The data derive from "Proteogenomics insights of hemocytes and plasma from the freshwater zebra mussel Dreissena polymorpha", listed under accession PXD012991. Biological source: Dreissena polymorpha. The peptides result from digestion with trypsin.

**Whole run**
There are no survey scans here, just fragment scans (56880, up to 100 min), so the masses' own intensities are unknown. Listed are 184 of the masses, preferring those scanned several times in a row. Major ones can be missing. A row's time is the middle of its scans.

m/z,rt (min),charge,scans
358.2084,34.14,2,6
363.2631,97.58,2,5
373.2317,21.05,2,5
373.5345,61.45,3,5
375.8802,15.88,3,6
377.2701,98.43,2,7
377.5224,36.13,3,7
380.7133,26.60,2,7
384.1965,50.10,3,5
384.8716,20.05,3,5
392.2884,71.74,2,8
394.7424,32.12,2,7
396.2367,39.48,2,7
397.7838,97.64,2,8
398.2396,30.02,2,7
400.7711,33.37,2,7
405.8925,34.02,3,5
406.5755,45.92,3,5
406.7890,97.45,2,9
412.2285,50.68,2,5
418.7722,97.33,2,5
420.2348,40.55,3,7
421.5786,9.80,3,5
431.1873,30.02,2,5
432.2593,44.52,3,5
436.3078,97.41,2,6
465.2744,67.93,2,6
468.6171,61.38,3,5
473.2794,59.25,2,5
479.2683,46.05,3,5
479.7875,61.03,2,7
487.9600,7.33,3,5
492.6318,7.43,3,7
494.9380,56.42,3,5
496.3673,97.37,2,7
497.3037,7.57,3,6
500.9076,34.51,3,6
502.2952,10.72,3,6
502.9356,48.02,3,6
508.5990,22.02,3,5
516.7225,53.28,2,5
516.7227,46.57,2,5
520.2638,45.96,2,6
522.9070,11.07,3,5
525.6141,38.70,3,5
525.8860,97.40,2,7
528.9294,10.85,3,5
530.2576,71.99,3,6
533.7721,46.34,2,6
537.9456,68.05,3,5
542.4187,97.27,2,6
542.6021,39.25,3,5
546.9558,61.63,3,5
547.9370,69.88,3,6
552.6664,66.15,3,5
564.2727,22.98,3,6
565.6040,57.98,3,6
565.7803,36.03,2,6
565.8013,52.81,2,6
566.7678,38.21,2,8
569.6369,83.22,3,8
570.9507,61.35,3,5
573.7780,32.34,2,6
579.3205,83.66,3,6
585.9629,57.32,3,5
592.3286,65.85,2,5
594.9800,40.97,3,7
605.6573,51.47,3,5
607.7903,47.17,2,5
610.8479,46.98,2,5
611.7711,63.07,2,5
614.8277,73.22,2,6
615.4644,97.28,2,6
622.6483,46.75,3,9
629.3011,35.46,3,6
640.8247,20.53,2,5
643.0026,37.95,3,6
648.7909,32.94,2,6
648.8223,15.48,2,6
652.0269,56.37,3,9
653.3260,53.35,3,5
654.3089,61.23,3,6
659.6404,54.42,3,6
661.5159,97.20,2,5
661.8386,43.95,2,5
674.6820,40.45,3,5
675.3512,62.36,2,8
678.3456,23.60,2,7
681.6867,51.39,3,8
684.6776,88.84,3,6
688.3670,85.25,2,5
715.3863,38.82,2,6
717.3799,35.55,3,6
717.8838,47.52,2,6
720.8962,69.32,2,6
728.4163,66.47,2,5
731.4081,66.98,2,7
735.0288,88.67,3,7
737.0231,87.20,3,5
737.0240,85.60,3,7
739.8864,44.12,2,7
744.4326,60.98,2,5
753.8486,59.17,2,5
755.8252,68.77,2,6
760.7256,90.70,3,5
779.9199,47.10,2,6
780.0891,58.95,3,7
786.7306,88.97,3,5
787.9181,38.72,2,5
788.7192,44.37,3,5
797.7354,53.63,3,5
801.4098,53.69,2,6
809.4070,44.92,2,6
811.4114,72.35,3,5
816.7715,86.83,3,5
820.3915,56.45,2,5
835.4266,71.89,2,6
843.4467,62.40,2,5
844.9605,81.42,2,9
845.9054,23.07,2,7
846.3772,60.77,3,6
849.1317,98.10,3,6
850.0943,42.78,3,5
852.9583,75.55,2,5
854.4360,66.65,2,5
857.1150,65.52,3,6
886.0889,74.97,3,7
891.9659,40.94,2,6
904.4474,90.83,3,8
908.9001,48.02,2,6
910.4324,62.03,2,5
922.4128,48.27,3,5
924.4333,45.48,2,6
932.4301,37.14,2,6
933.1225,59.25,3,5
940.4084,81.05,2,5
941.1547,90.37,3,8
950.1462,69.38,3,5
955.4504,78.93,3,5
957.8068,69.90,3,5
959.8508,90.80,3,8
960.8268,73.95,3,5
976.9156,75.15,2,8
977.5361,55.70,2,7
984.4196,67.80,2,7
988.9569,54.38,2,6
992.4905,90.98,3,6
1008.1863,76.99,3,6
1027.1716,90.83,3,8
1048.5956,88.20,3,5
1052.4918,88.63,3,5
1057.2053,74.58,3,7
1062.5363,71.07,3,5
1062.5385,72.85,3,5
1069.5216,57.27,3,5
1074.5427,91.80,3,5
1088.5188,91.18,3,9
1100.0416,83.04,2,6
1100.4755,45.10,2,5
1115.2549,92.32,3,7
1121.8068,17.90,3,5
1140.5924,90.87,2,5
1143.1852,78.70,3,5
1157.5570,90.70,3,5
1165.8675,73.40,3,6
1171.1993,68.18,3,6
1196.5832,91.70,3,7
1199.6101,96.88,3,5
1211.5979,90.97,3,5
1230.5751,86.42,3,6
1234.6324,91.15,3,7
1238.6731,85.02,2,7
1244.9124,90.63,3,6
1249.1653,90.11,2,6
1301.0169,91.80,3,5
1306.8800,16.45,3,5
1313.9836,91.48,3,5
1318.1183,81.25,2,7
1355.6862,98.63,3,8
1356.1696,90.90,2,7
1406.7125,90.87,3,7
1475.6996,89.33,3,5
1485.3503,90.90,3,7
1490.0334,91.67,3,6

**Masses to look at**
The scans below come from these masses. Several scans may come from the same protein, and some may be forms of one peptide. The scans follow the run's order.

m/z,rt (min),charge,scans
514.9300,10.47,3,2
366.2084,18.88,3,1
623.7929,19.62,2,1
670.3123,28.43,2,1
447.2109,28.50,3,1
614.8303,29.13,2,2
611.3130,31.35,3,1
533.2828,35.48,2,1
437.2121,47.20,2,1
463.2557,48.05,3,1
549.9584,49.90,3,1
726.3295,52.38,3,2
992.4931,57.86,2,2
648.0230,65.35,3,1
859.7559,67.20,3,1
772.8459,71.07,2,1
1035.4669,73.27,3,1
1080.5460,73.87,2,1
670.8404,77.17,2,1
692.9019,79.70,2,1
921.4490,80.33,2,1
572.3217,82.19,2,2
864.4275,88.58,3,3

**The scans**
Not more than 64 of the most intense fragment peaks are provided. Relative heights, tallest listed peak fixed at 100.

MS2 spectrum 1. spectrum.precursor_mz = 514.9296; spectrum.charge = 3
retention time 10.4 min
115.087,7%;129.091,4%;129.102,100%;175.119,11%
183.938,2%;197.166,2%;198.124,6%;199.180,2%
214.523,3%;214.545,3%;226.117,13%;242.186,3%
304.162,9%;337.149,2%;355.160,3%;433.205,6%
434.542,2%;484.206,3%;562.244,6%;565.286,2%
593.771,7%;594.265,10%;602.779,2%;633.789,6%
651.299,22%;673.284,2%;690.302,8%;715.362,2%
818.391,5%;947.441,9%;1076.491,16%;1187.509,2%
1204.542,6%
Annotation:
  175.119 y1
  198.124 int(PQ-CO)
  226.117 int(PQ)
  242.186 b2
  304.162 y2
  337.149 y5-NH3 2+
  355.160 int(PQE)
  433.205 y3
  484.206 int(PQEE)
  562.244 y4
  593.771 y9-H2O 2+
  594.265 y9-NH3 2+
  602.779 y9 2+
  651.299 y10 2+
  673.284 y5-NH3
  690.302 y5
  818.391 y6
  947.441 y7
  1076.491 y8
  1187.509 y9-NH3
  1204.542 y9
Peptide: LKPQEEKQEEER, 0.99

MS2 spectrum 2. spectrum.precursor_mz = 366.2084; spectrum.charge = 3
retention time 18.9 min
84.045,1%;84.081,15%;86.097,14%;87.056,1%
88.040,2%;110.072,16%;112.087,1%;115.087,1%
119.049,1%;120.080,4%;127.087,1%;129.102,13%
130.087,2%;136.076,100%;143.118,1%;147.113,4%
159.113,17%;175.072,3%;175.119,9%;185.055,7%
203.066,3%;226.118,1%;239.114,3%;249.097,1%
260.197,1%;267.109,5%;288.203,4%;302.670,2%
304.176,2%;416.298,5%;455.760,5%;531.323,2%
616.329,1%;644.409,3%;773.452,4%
Annotation:
  84.045 immonium E-H2O
  84.081 immonium K-NH3
  86.097 immonium L/I
  88.040 immonium D
  110.072 immonium H
  112.087 immonium R-NH3
  159.113 a2
  175.119 y1
  288.203 y2
  304.176 y7 3+
  416.298 y3
  455.760 y7 2+
  531.323 y4
  644.409 y5
  773.452 y6
Peptide: SVHEIDKIR, 0.95; alternatively SVHEVEKIR, 0.05
Another sequence also explains some of the peaks.

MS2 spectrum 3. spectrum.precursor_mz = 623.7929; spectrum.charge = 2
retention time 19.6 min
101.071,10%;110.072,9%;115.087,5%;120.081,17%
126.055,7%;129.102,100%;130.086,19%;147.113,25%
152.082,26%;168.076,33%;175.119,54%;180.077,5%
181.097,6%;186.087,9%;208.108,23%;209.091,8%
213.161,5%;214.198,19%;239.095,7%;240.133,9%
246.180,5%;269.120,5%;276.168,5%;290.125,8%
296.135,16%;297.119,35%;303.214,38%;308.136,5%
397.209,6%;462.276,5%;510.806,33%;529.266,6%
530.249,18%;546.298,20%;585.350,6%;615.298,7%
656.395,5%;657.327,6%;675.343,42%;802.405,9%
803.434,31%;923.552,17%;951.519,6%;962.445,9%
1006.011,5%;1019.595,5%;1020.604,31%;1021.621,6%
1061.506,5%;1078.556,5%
Annotation: none
Peptide: not identified

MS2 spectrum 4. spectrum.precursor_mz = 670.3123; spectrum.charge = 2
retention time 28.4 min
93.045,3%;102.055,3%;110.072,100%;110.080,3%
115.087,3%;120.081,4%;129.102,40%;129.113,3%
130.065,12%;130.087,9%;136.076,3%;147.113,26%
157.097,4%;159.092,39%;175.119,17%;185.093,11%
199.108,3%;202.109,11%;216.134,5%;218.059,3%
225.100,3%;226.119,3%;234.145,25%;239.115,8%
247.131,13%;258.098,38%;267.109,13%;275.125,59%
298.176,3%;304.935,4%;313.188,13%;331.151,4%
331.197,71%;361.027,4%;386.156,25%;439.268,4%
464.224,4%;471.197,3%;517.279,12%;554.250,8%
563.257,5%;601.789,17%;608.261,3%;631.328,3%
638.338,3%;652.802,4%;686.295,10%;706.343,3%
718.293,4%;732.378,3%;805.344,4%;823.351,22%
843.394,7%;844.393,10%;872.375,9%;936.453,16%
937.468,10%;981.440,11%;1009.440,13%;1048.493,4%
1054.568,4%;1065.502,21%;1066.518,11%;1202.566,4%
Annotation:
  102.055 immonium E
  110.072 immonium H
  120.081 immonium F
  129.102 y1-H2O
  130.087 y1-NH3
  147.113 y1
  157.097 int(PS-CO)
  159.092 immonium W
  185.093 int(PS)
  216.134 y2-H2O
  234.145 y2
  239.115 int(HE-CO)
  247.131 a2
  267.109 int(HE)
  275.125 b2
  313.188 y3-H2O
  331.197 y3
  386.156 b3-H2O
  471.197 int(HEGF)
  517.279 y4
  601.789 y10 2+
  608.261 b5
  631.328 y5
  732.378 y6
  805.344 b7-H2O
  823.351 b7
  936.453 y8
  981.440 a8
  1009.440 b8
  1048.493 y9-NH3
  1065.502 y9
  1202.566 y10
Peptide: HHEGFTNWPSK, 0.99

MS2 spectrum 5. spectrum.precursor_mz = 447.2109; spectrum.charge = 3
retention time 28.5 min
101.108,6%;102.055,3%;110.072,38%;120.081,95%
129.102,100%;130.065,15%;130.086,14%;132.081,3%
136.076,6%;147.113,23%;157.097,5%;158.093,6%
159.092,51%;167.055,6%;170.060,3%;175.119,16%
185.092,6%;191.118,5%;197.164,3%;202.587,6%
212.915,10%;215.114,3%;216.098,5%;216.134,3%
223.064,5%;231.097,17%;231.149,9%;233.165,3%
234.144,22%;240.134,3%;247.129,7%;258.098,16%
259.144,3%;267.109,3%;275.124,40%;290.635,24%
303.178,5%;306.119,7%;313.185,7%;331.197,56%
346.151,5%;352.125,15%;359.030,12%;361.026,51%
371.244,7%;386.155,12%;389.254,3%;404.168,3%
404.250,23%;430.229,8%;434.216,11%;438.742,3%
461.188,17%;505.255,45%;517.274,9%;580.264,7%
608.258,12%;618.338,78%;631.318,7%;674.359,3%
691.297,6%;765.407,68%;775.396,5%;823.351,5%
The same neutral mass as scan 4, in a different charge state and at about the same time. Recurring here: that scan's b2, b5, b7, y1, y2, y3, y4 and y5.
Annotation:
  101.108 immonium K
  102.055 immonium E
  110.072 immonium H
  120.081 immonium F
  129.102 y1-H2O
  130.086 y1-NH3
  147.113 y1
  157.097 y3-H2O 2+
  159.092 immonium W
  185.092 int(PS)
  202.587 b3 2+
  216.098 int(TN)
  216.134 y2-H2O
  231.097 b4 2+
  234.144 y2
  247.129 a2
  259.144 y4 2+
  267.109 int(HE)
  275.124 b2
  313.185 y3-H2O
  331.197 y3
  346.151 b6-H2O 2+
  386.155 b3-H2O
  404.168 b3
  461.188 b4
  517.274 y4
  580.264 a5
  608.258 b5
  631.318 y5
  691.297 b6-H2O
  823.351 b7
Peptide: HHEGFTNWPSK, 0.99
Probable second peptide in the scan: KFIAMAGR, 2+, precursor 447.25. Ions: y1 175.119, y3 303.178, b3 389.254, y4 434.216, y5 505.255, y6 618.338, y7 765.407

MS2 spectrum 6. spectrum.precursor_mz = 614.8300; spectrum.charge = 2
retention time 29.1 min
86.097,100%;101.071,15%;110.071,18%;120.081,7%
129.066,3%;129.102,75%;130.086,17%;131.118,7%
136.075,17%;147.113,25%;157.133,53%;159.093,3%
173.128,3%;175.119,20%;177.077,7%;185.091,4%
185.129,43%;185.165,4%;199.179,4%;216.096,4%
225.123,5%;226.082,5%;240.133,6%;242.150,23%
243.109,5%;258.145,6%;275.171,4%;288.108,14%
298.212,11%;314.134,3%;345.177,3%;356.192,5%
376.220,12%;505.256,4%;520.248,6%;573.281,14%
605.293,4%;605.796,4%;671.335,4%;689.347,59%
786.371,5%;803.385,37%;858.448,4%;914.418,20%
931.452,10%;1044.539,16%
Annotation:
  86.097 immonium L/I
  101.071 immonium Q
  129.102 y1-H2O
  130.086 y1-NH3
  147.113 y1
  157.133 a2
  185.091 int(PS)
  185.129 b2
  242.150 int(IQ)
  243.109 int(QN)
  258.145 y2-NH3
  275.171 y2
  298.212 b3
  314.134 int(PSE)
  345.177 y6 2+
  356.192 int(IQN)
  376.220 y3
  505.256 y4
  671.335 y6-H2O
  689.347 y6
  786.371 y7-NH3
  803.385 y7
  914.418 y8-NH3
  931.452 y8
  1044.539 y9
Peptide: AIIQNPSETQK, 0.99

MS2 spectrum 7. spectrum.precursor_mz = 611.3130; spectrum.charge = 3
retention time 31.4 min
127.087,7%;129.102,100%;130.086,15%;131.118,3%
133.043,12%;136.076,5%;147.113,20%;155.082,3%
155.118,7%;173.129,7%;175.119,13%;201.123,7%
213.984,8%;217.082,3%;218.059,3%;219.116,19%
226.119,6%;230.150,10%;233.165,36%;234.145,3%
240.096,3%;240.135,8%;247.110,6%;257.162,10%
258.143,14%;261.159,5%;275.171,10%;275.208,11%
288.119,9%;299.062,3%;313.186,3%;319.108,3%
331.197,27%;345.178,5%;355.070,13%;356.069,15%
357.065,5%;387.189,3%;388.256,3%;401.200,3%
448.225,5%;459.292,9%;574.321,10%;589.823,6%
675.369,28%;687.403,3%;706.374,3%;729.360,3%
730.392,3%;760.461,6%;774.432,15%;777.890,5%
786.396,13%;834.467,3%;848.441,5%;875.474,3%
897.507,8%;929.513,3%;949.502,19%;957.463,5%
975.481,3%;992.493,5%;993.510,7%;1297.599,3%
Annotation:
  129.102 y1-H2O
  130.086 y1-NH3
  147.113 y1
  219.116 a2
  226.119 int(PGA)
  230.150 y4 2+
  247.110 b2
  257.162 y2-H2O
  258.143 y2-NH3
  275.171 y2
  288.119 int(TDA)
  313.186 int(AIQ)
  387.189 int(VTDA)
  388.256 y3
  401.200 int(TDAI)
  459.292 y4
  574.321 y5
  675.369 y6
  729.360 b7
  774.432 y7
  875.474 y8
Peptide: M(ox)VKPGAENNTVTDAIQK, 0.99

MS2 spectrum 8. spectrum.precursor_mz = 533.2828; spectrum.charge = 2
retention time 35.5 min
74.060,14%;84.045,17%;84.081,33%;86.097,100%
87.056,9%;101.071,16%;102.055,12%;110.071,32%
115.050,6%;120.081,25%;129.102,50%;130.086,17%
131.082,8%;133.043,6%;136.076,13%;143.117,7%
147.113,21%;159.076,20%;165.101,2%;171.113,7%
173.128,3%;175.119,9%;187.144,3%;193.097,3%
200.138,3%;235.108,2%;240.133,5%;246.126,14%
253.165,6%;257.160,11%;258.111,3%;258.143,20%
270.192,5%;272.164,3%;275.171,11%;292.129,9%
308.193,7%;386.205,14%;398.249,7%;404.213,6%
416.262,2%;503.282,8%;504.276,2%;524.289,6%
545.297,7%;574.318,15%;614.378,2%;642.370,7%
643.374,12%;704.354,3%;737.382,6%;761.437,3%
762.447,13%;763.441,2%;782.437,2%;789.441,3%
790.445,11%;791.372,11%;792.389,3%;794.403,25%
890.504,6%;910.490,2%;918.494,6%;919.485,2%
Annotation:
  74.060 a1
  84.045 immonium E-H2O
  84.081 immonium K-NH3
  86.097 immonium L/I
  101.071 immonium Q
  102.055 immonium E
  129.102 y1-H2O
  130.086 y1-NH3
  131.082 a2
  136.076 immonium Y
  143.117 int(GL-CO)
  147.113 y1
  159.076 b2
  171.113 int(GL)
  235.108 int(YA)
  257.160 y2-H2O
  258.143 y2-NH3
  275.171 y2
  292.129 int(GYA)
  386.205 y3-H2O
  404.213 y3
  503.282 y4
  574.318 y5
  737.382 y6
  794.403 y7
Peptide: TGLGYAVEQK, 0.99

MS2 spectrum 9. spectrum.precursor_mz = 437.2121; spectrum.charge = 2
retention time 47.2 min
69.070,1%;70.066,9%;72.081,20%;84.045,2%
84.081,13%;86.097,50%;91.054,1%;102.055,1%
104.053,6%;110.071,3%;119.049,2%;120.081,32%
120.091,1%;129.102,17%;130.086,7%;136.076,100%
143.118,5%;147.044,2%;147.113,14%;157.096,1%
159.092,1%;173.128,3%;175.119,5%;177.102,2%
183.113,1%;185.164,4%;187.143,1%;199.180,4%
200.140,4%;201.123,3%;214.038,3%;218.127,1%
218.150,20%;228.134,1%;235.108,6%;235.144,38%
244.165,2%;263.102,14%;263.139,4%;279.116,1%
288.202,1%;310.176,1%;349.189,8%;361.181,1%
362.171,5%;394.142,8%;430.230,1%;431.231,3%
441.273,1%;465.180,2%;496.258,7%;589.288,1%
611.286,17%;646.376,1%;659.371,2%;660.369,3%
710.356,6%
Annotation:
  72.081 immonium V
  84.081 immonium K-NH3
  104.053 immonium M
  120.081 immonium F
  129.102 y1-H2O
  130.086 y1-NH3
  136.076 immonium Y
  147.113 y1
  200.140 y2-H2O
  201.123 y2-NH3
  218.150 y2
  235.108 int(DF-CO)
  235.144 a2
  263.102 int(DF)
  263.139 b2
  279.116 int(FM)
  349.189 y3
  362.171 int(VDF)
  394.142 int(DFM)
  465.180 int(DFMA)
  496.258 y4
  611.286 y5
  710.356 y6
Peptide: YVDFMAK, 0.99

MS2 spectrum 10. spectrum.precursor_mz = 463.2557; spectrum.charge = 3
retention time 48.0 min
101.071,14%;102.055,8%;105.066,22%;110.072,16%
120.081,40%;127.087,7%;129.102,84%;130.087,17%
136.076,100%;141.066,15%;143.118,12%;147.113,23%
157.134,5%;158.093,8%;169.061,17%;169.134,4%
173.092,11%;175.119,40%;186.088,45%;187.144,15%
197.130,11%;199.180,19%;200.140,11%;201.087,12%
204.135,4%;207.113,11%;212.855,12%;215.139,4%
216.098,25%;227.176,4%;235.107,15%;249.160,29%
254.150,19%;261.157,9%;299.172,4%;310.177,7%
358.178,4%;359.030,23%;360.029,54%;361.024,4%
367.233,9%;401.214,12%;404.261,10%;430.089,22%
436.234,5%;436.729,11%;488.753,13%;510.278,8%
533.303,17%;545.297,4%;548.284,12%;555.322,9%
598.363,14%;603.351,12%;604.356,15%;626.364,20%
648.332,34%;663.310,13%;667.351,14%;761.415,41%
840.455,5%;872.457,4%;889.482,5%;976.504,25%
Annotation:
  101.071 immonium Q
  102.055 immonium E
  158.093 a2
  169.061 b2-NH3
  175.119 y1
  186.088 b2
  299.172 b3
  404.261 y3
  436.234 y7-H2O 2+
  436.729 y7-NH3 2+
  488.753 y8 2+
  533.303 y4
  545.297 y9 2+
  648.332 y5
  761.415 y6
  889.482 y7
  976.504 y8
Peptide: ANLLSQLDETKR, 0.99

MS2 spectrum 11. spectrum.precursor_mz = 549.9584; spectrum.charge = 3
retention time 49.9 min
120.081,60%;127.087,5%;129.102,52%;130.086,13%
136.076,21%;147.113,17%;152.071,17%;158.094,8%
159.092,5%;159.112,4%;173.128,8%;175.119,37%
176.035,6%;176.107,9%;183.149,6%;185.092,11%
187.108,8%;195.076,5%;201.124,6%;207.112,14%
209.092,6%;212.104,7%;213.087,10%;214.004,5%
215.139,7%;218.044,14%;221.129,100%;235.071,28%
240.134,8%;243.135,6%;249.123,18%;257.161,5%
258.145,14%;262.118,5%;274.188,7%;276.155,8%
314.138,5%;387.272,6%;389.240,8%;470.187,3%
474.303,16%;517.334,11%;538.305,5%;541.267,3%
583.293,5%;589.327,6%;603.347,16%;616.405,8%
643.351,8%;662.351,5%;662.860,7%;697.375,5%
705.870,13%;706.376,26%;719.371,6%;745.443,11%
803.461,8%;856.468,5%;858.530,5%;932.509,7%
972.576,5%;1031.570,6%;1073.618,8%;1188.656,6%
Annotation:
  120.081 immonium F
  129.102 y1-H2O
  130.086 y1-NH3
  147.113 y1
  221.129 a2
  249.123 b2
  258.145 y2-H2O
  276.155 y2
  314.138 int(PDT)
  389.240 y3
  517.334 y4
  616.405 y5
  643.351 y11 2+
  745.443 y6
  858.530 y7
  972.576 y8
  1073.618 y9
  1188.656 y10
Peptide: TFNPDTNLEVKIEK, 0.99

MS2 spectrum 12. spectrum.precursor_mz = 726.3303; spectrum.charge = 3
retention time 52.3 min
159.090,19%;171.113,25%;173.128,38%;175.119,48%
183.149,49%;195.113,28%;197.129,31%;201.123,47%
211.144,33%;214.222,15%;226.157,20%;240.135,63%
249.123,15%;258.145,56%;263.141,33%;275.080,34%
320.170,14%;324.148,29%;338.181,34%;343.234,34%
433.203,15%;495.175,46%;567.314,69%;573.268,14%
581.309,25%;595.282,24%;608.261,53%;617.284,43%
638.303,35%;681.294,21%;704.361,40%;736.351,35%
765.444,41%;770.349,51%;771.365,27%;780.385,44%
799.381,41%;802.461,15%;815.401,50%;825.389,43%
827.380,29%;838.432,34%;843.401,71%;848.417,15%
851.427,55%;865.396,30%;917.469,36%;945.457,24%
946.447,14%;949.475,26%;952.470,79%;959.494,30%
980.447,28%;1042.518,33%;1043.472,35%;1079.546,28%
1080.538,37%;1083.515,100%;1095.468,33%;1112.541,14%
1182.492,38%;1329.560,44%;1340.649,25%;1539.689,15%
Annotation:
  159.090 immonium W
  173.128 a2
  175.119 y1
  201.123 b2
  320.170 b3-H2O
  338.181 b3
  433.203 y6 2+
  495.175 y3
  608.261 y4
  638.303 b5
  736.351 y5
  770.349 y12 2+
  827.380 y13 2+
  865.396 y6
  980.447 y7
  1095.468 y8
  1182.492 y9
  1329.560 y10
  1539.689 y12
Peptide: VTHWNPLFSDDEKIC(cam)C(cam)R, 0.90

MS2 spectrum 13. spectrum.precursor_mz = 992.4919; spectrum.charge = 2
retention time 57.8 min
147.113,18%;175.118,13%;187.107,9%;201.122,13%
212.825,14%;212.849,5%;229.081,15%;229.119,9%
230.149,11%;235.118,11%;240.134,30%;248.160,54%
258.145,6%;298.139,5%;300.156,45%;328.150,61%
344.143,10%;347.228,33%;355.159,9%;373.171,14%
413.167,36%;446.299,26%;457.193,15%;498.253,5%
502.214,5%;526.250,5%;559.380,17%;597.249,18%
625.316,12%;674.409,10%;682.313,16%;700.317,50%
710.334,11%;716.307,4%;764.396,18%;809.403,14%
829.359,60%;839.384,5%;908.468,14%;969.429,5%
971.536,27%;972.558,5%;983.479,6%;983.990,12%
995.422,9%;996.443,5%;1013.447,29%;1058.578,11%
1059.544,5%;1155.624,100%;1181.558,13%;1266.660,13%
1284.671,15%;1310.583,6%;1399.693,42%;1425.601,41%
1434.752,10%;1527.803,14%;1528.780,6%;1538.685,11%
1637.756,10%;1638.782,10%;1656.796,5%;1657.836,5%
Annotation:
  147.113 y1
  201.122 int(VT)
  229.081 b2
  229.119 int(VE)
  230.149 y2-H2O
  240.134 int(EK-H2O)
  248.160 y2
  258.145 int(EK)
  298.139 int(PAE)
  300.156 a3
  328.150 b3
  344.143 int(DVE)
  347.228 y3
  355.159 int(EKD-H2O)
  373.171 int(EKD)
  413.167 int(PAED)
  446.299 y4
  457.193 b4
  502.214 int(EKDE)
  526.250 int(PAEDI)
  559.380 y5
  597.249 int(PSPAED)
  625.316 int(PAEDIV)
  674.409 y6
  682.313 b6-H2O
  700.317 b6
  764.396 y14 2+
  829.359 b7
  971.536 y9
  983.479 precursor-H2O 2+
  983.990 precursor-NH3 2+
  995.422 b9-H2O
  1013.447 b9
  1058.578 y10
  1155.624 y11
  1266.660 y12-H2O
  1284.671 y12
  1310.583 b12
  1399.693 y13
  1425.601 b13
  1527.803 y14
  1538.685 b14
  1637.756 b15
Peptide: (ac)-ADVEKDEPSPAEDIVVTK, 0.99

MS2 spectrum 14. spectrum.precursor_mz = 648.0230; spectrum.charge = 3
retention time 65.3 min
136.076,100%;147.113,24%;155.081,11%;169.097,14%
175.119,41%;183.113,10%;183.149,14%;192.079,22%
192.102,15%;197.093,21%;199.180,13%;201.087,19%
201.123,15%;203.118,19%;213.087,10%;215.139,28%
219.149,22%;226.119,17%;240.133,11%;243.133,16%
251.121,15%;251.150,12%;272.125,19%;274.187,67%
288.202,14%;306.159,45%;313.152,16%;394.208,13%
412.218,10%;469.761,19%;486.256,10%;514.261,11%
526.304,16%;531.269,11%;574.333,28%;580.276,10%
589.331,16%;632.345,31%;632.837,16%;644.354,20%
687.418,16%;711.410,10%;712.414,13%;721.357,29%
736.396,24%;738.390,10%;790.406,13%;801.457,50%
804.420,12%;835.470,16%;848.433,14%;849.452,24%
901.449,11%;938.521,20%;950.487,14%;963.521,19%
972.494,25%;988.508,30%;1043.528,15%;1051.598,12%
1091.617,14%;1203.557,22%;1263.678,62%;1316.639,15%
Annotation:
  175.119 y1
  226.119 int(PAG)
  313.152 int(PAGS)
  412.218 int(PAGSV)
  469.761 y8 2+
  526.304 y9 2+
  574.333 y5
  632.345 y11 2+
  687.418 y6
  801.457 y7
  938.521 y8
  1051.598 y9
  1263.678 y11
Peptide: LGPPAGSVPDIHNIANITR, 0.90
Probable second peptide in the scan: IEGDVIIC(cam)AAYSHELPR, 3+, precursor 648.33. Ions: b2 243.133, y6 738.390, y7 901.449, y8 972.494, y9 1043.528, y10 1203.557, y11 1316.639

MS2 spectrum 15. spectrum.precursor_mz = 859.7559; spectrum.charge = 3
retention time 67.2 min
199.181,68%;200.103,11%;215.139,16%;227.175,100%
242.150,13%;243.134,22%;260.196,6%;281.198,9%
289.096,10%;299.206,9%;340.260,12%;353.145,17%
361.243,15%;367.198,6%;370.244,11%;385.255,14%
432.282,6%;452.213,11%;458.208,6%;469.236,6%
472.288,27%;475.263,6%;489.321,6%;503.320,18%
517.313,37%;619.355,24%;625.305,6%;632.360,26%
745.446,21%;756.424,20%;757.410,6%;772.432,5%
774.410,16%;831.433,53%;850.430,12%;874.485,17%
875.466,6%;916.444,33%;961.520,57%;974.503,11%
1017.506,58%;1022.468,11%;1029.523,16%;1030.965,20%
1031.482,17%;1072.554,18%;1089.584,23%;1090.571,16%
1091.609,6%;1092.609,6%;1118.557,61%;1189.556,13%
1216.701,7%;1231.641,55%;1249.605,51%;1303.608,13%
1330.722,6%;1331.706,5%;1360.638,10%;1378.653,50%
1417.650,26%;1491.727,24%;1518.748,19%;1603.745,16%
Annotation:
  242.150 int(GIA)
  281.198 b3-H2O
  299.206 b3
  370.244 b4
  385.255 y3
  458.208 int(PTC(cam)V)
  472.288 y4
  489.321 a5
  517.313 b5
  619.355 y5
  756.424 y6
  916.444 y7
  974.503 b9
  1022.468 y17-NH3 2+
  1029.523 y8
  1030.965 y17 2+
  1189.556 y9
  1303.608 y10
  1417.650 y11
  1603.745 y13
Peptide: KGIAFPTC(cam)VSVNNC(cam)IC(cam)HFSPLR, 0.99

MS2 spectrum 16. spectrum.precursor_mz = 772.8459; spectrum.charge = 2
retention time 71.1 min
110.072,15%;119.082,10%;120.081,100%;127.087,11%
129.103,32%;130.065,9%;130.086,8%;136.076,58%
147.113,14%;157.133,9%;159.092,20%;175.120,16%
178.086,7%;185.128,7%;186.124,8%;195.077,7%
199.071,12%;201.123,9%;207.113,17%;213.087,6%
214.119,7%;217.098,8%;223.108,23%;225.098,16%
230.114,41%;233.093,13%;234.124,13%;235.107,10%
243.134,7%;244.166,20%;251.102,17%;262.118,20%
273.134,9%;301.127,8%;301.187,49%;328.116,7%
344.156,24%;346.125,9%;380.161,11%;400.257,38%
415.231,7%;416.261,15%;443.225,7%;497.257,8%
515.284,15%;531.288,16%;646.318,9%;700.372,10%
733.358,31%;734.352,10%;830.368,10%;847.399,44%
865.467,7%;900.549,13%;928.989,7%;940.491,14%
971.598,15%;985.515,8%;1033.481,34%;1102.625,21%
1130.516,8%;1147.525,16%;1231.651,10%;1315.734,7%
Annotation:
  120.081 immonium F
  129.103 y1-H2O
  130.086 y1-NH3
  136.076 immonium Y
  147.113 y1
  159.092 immonium W
  207.113 int(SF-CO)
  217.098 int(SF-H2O)
  223.108 a2
  233.093 b2-H2O
  234.124 int(FN-CO)
  235.107 int(SF)
  244.166 y2
  251.102 b2
  262.118 int(FN)
  301.187 y3
  380.161 b3-H2O
  400.257 y4
  515.284 y5
  646.318 y6
  733.358 y7
  830.368 y8-NH3
  847.399 y8
  1033.481 y9
  1147.525 y10
Peptide: YSFNWNSMDVGPK, 0.99

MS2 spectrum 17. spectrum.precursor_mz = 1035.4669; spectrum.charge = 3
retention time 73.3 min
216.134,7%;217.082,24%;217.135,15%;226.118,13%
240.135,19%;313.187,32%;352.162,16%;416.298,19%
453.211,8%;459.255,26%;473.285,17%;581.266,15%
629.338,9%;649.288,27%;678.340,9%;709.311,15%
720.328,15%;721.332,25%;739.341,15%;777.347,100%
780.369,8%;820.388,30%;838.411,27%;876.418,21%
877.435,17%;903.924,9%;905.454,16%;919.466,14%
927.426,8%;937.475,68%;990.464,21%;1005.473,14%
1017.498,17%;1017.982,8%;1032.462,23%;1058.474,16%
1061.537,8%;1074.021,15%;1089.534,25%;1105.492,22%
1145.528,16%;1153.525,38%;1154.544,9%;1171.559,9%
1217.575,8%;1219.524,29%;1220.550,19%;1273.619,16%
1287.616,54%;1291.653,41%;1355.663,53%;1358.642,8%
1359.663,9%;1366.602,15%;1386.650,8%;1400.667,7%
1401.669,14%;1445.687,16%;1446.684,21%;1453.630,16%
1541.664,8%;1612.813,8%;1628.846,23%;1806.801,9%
Annotation:
  649.288 y5
  720.328 y6
  721.332 y6 iso1
  777.347 y7
  876.418 y8
  990.464 y9
  1105.492 y10
  1219.524 y11
  1366.602 y12
  1400.667 b13
  1401.669 b13 iso1
  1453.630 y13
Peptide: AIDTGKPLWSSEDYSSFNDNVGAGC(cam)WAR via the M+1 peak, 0.90

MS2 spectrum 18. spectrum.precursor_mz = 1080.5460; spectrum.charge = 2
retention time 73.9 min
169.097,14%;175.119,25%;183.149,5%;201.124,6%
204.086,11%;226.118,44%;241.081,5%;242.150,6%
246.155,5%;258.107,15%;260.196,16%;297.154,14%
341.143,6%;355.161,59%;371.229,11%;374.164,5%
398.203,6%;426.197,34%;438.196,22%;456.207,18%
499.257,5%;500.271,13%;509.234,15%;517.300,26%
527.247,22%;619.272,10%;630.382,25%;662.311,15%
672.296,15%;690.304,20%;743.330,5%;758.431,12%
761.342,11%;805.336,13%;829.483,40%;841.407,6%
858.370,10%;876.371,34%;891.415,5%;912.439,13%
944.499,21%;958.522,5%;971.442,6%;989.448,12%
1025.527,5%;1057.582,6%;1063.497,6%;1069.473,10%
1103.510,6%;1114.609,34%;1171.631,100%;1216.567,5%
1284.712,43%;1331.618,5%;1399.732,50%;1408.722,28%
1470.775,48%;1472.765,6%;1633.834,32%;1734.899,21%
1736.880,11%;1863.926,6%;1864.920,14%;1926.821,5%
Annotation:
  169.097 b2
  226.118 int(PQ)
  242.150 int(QI)
  258.107 int(QE)
  260.196 y2
  297.154 b3
  355.161 int(PQE)
  371.229 y3-H2O
  398.203 a4
  426.197 b4
  456.207 int(PQET)
  500.271 y4-NH3
  509.234 b5-H2O
  517.300 y4
  527.247 b5
  619.272 int(PQETY)
  630.382 y5
  662.311 a6
  672.296 b6-H2O
  690.304 b6
  743.330 b7-H2O
  758.431 y6
  761.342 b7
  829.483 y7
  858.370 b8-H2O
  876.371 b8
  944.499 y8
  971.442 b9-H2O
  989.448 b9
  1057.582 y9
  1103.510 b11
  1114.609 y10
  1171.631 y11
  1216.567 b12
  1284.712 y12
  1331.618 b13
  1399.732 y13
  1470.775 y14
  1633.834 y15
  1734.899 y16
  1863.926 y17
Peptide: APQETYADIGGLDAQIQEIK, 0.99

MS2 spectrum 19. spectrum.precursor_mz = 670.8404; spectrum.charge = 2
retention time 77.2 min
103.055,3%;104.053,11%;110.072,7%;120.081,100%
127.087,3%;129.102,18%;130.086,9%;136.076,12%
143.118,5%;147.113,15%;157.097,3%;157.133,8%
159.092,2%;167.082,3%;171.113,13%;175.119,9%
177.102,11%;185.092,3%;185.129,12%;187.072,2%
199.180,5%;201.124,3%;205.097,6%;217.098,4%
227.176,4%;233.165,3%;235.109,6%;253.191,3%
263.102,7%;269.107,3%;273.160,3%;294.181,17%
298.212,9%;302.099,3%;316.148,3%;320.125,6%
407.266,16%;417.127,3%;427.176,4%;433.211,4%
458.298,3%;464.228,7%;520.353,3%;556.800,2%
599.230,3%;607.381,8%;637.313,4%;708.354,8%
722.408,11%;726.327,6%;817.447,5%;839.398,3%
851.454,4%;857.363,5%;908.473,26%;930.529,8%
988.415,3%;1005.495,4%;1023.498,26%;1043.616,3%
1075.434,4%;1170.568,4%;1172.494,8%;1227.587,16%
Annotation:
  120.081 immonium F
  129.102 y1-H2O
  130.086 y1-NH3
  143.118 a2
  147.113 y1
  171.113 b2
  177.102 int(GF-CO)
  187.072 int(GE)
  199.180 int(IL-CO)
  201.124 int(SI)
  205.097 int(GF)
  227.176 int(IL)
  235.109 int(FD-CO)
  263.102 int(FD)
  294.181 y2
  302.099 int(DGE)
  316.148 int(DSI)
  320.125 int(GFD)
  407.266 y3
  417.127 int(DGED)
  433.211 b4
  520.353 y4
  607.381 y5
  722.408 y6
  851.454 y7
  908.473 y8
  1005.495 y9-H2O
  1023.498 y9
  1170.568 y10
  1227.587 y11
Peptide: LGFDGEDSILFK, 0.99
Probable second peptide in the scan: HMASPLAMPSMMFDSMAR, 3+, precursor 670.96. Ions: y1 175.119, b2 269.107, b4 427.176, y4 464.228, b6 637.313, b7 708.354, y6 726.327, y7 857.363, y9 1075.434, y10 1172.494

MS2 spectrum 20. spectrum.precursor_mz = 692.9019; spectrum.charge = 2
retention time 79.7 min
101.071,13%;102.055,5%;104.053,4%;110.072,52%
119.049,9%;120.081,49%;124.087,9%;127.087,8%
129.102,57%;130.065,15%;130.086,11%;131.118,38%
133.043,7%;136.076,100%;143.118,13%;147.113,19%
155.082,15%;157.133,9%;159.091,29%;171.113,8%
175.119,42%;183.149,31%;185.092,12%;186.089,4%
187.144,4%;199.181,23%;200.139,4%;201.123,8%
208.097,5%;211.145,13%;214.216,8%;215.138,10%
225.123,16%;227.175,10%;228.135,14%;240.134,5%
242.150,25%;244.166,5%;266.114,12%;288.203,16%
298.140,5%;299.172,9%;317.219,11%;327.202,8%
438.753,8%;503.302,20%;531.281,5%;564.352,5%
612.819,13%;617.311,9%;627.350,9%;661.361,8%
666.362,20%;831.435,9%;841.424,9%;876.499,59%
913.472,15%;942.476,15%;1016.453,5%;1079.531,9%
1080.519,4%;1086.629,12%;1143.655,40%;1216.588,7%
Annotation:
  101.071 immonium Q
  129.102 y1-H2O
  130.086 y1-NH3
  136.076 immonium Y
  147.113 y1
  159.091 immonium W
  225.123 b2-NH3
  242.150 b2
  299.172 b3
  317.219 y3
  438.753 y7 2+
  503.302 y4
  617.311 int(PIYWG)
  666.362 y5
  876.499 y7
  1086.629 y9
  1143.655 y10
Peptide: IQGPLPIYWGLK, 0.99

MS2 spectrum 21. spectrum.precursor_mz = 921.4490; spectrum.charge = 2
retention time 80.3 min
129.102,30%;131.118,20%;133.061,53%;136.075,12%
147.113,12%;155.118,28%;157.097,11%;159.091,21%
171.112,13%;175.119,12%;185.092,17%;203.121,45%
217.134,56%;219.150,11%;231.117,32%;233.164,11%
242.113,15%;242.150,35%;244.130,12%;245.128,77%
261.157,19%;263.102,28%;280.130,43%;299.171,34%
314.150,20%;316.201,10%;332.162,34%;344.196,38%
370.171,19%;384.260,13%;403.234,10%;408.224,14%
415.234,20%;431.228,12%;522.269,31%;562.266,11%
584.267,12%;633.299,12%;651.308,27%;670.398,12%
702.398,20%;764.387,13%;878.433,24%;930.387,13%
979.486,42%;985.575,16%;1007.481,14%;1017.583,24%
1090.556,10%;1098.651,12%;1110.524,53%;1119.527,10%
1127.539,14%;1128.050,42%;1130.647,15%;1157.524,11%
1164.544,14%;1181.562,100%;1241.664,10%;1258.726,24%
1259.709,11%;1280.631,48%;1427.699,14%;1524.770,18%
Annotation:
  129.102 y1-H2O
  147.113 y1
  203.121 a2
  231.117 b2
  244.130 y2-NH3
  261.157 y2
  314.150 int(SPF-H2O)
  332.162 int(SPF)
  344.196 int(PFV)
  408.224 y3
  415.234 int(PFVA)
  431.228 int(SPFV)
  522.269 y4
  562.266 b5
  633.299 y5-H2O
  651.308 y5
  764.387 y6
  878.433 y7
  979.486 y8
  1110.524 y9
  1164.544 y10-NH3
  1181.562 y10
  1280.631 y11
  1427.699 y12
  1524.770 y13
Peptide: VMSPFVAMTNIENFNK, 0.99

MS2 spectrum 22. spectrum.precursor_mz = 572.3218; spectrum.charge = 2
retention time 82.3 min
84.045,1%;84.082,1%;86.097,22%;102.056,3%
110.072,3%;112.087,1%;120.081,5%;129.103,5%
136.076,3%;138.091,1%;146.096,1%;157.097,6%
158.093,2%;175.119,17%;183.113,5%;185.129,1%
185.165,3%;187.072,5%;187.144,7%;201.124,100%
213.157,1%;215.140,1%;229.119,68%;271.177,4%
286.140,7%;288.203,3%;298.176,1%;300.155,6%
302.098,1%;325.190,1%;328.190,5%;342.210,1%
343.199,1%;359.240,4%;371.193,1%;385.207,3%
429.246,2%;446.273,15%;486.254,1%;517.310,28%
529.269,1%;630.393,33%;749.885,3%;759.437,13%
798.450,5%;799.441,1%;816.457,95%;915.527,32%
Annotation:
  84.045 immonium E-H2O
  86.097 immonium L/I
  102.056 immonium E
  112.087 immonium R-NH3
  129.103 int(VG-CO)
  157.097 int(VG)
  158.093 y1-NH3
  175.119 y1
  185.129 int(LA)
  187.072 int(GE)
  201.124 a2
  229.119 b2
  271.177 y2-NH3
  286.140 int(VGE)
  288.203 y2
  300.155 int(GEL)
  328.190 b3
  342.210 y3-NH3
  343.199 int(LASA)
  359.240 y3
  371.193 int(GELA)
  385.207 b4
  429.246 y4-NH3
  446.273 y4
  517.310 y5
  630.393 y6
  759.437 y7
  798.450 y8-H2O
  816.457 y8
  915.527 y9
Peptide: DLVGELASAIR, 0.99

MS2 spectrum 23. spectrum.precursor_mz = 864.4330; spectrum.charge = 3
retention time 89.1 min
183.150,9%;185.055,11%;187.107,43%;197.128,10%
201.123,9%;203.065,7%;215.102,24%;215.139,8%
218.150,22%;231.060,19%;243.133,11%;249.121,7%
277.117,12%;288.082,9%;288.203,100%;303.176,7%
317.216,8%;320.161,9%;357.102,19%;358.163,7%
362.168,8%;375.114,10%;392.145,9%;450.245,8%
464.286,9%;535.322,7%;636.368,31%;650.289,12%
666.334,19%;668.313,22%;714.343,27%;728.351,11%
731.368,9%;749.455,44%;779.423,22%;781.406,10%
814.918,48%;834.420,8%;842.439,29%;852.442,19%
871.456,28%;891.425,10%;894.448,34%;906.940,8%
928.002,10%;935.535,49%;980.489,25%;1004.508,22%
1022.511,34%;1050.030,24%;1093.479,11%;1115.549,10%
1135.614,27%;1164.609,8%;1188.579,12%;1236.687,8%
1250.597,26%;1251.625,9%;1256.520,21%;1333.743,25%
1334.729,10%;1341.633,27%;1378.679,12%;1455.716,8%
Annotation:
  201.123 y2-NH3
  203.065 a2
  218.150 y2
  231.060 b2
  288.082 b3
  317.216 y3
  320.161 int(TAF)
  357.102 b4-H2O
  362.168 int(YPT)
  375.114 b4
  464.286 y4
  535.322 y5
  636.368 y6
  749.455 y7
  935.535 y8
  1236.687 y11
  1256.520 b11
  1333.743 y12
Peptide: DDGSFAAWKN(deam)YPTSLWLTAFVAK via the M+2 peak, 0.80; alternatively DDGSFAAWKNYPTSLWLTAFVAK via the M+3 peak, 0.05
A deamidated peptide is hard to tell from a heavier isotope of the unmodified one.

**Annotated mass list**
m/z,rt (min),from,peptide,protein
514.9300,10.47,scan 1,LKPQEEKQEEER,AAA+ ATPase domain-containing protein (A0A9D3Z281)
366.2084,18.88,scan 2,SVHEIDKIR,Myosin heavy chain (A0A9D4I5J7)
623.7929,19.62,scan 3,not assigned,-
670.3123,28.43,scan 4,HHEGFTNWPSK,alpha-L-fucosidase (A0A9D4J1P8)
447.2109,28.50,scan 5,HHEGFTNWPSK,alpha-L-fucosidase (A0A9D4J1P8)
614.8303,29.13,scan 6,AIIQNPSETQK,Peptidase M24 domain-containing protein (A0A9D4M2N9)
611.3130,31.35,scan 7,M(ox)VKPGAENNTVTDAIQK,Peptidase M24 domain-containing protein (A0A9D4M2N9)
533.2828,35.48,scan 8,TGLGYAVEQK,Calponin-homology (CH) domain-containing protein (A0A9D4S1G5)
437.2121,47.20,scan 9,YVDFMAK,alpha-L-fucosidase (A0A9D4J1P8)
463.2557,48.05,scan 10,ANLLSQLDETKR,Myosin heavy chain (A0A9D4I5J7)
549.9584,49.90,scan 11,TFNPDTNLEVKIEK,Uncharacterized protein (A0A9D4DMR7)
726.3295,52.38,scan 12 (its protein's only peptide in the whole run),VTHWNPLFSDDEKIC(cam)C(cam)R,Eukaryotic translation initiation factor 2A (A0A9D4G2I4) (rests on one peptide)
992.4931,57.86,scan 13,(ac)-ADVEKDEPSPAEDIVVTK,Peptidase M24 domain-containing protein (A0A9D4M2N9)
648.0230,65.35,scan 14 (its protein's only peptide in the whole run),LGPPAGSVPDIHNIANITR,RRM domain-containing protein (A0A9D4LSF1) (rests on one peptide)
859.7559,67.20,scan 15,KGIAFPTC(cam)VSVNNC(cam)IC(cam)HFSPLR,Peptidase M24 domain-containing protein (A0A9D4M2N9)
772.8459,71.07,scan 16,YSFNWNSMDVGPK,alpha-L-fucosidase (A0A9D4J1P8)
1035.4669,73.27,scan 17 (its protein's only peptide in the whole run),AIDTGKPLWSSEDYSSFNDNVGAGC(cam)WAR via the M+1 peak,galactosylceramidase (A0A9D4BJ83) (rests on one peptide)
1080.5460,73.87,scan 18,APQETYADIGGLDAQIQEIK,AAA+ ATPase domain-containing protein (A0A9D3Z281)
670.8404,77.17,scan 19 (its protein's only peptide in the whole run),LGFDGEDSILFK,galactosylceramidase (A0A9D4BJ83) (rests on one peptide)
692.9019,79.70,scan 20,IQGPLPIYWGLK,Uncharacterized protein (A0A9D4M446)
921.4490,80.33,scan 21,VMSPFVAMTNIENFNK,Calponin-homology (CH) domain-containing protein (A0A9D4S1G5)
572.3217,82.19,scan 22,DLVGELASAIR,alpha-L-fucosidase (A0A9D4J1P8)
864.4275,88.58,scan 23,DDGSFAAWKN(deam)YPTSLWLTAFVAK via the M+2 peak (uncertain),Uncharacterized protein (A0A9D4DMR7)

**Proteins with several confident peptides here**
- Scans 1 and 18: 2 peptides of AAA+ ATPase domain-containing protein (DPMN_071400, A0A9D3Z281). These scans cover residues 85-96 and 179-198 of its 326 residues.
- Scans 2 and 10: 2 peptides of Myosin heavy chain (DPMN_182601, A0A9D4I5J7). These scans cover residues 1304-1315 and 1520-1528 of its 1947 residues.
- Scans 4, 5, 9, 16 and 22: 4 peptides of alpha-L-fucosidase (DPMN_150075, A0A9D4J1P8). These scans cover residues 73-79, 122-145 and 147-157 of its 458 residues.
- Scans 6, 7, 13 and 15: 4 peptides of Peptidase M24 domain-containing protein (DPMN_031729, A0A9D4M2N9). These scans cover residues 2-19, 71-92, 155-171 and 199-209 of its 209 residues.
- Scans 8 and 21: 2 peptides of Calponin-homology (CH) domain-containing protein (DPMN_010357, A0A9D4S1G5). These scans cover residues 10-19 and 91-106 of its 166 residues.
- Scans 11 and 23: 2 peptides of Uncharacterized protein (DPMN_187128, A0A9D4DMR7). These scans cover residues 293-315 and 523-536 of its 957 residues.
- Scans 17 and 19: 2 peptides of galactosylceramidase (DPMN_080431, A0A9D4BJ83). These scans cover residues 271-298 and 442-453 of its 802 residues.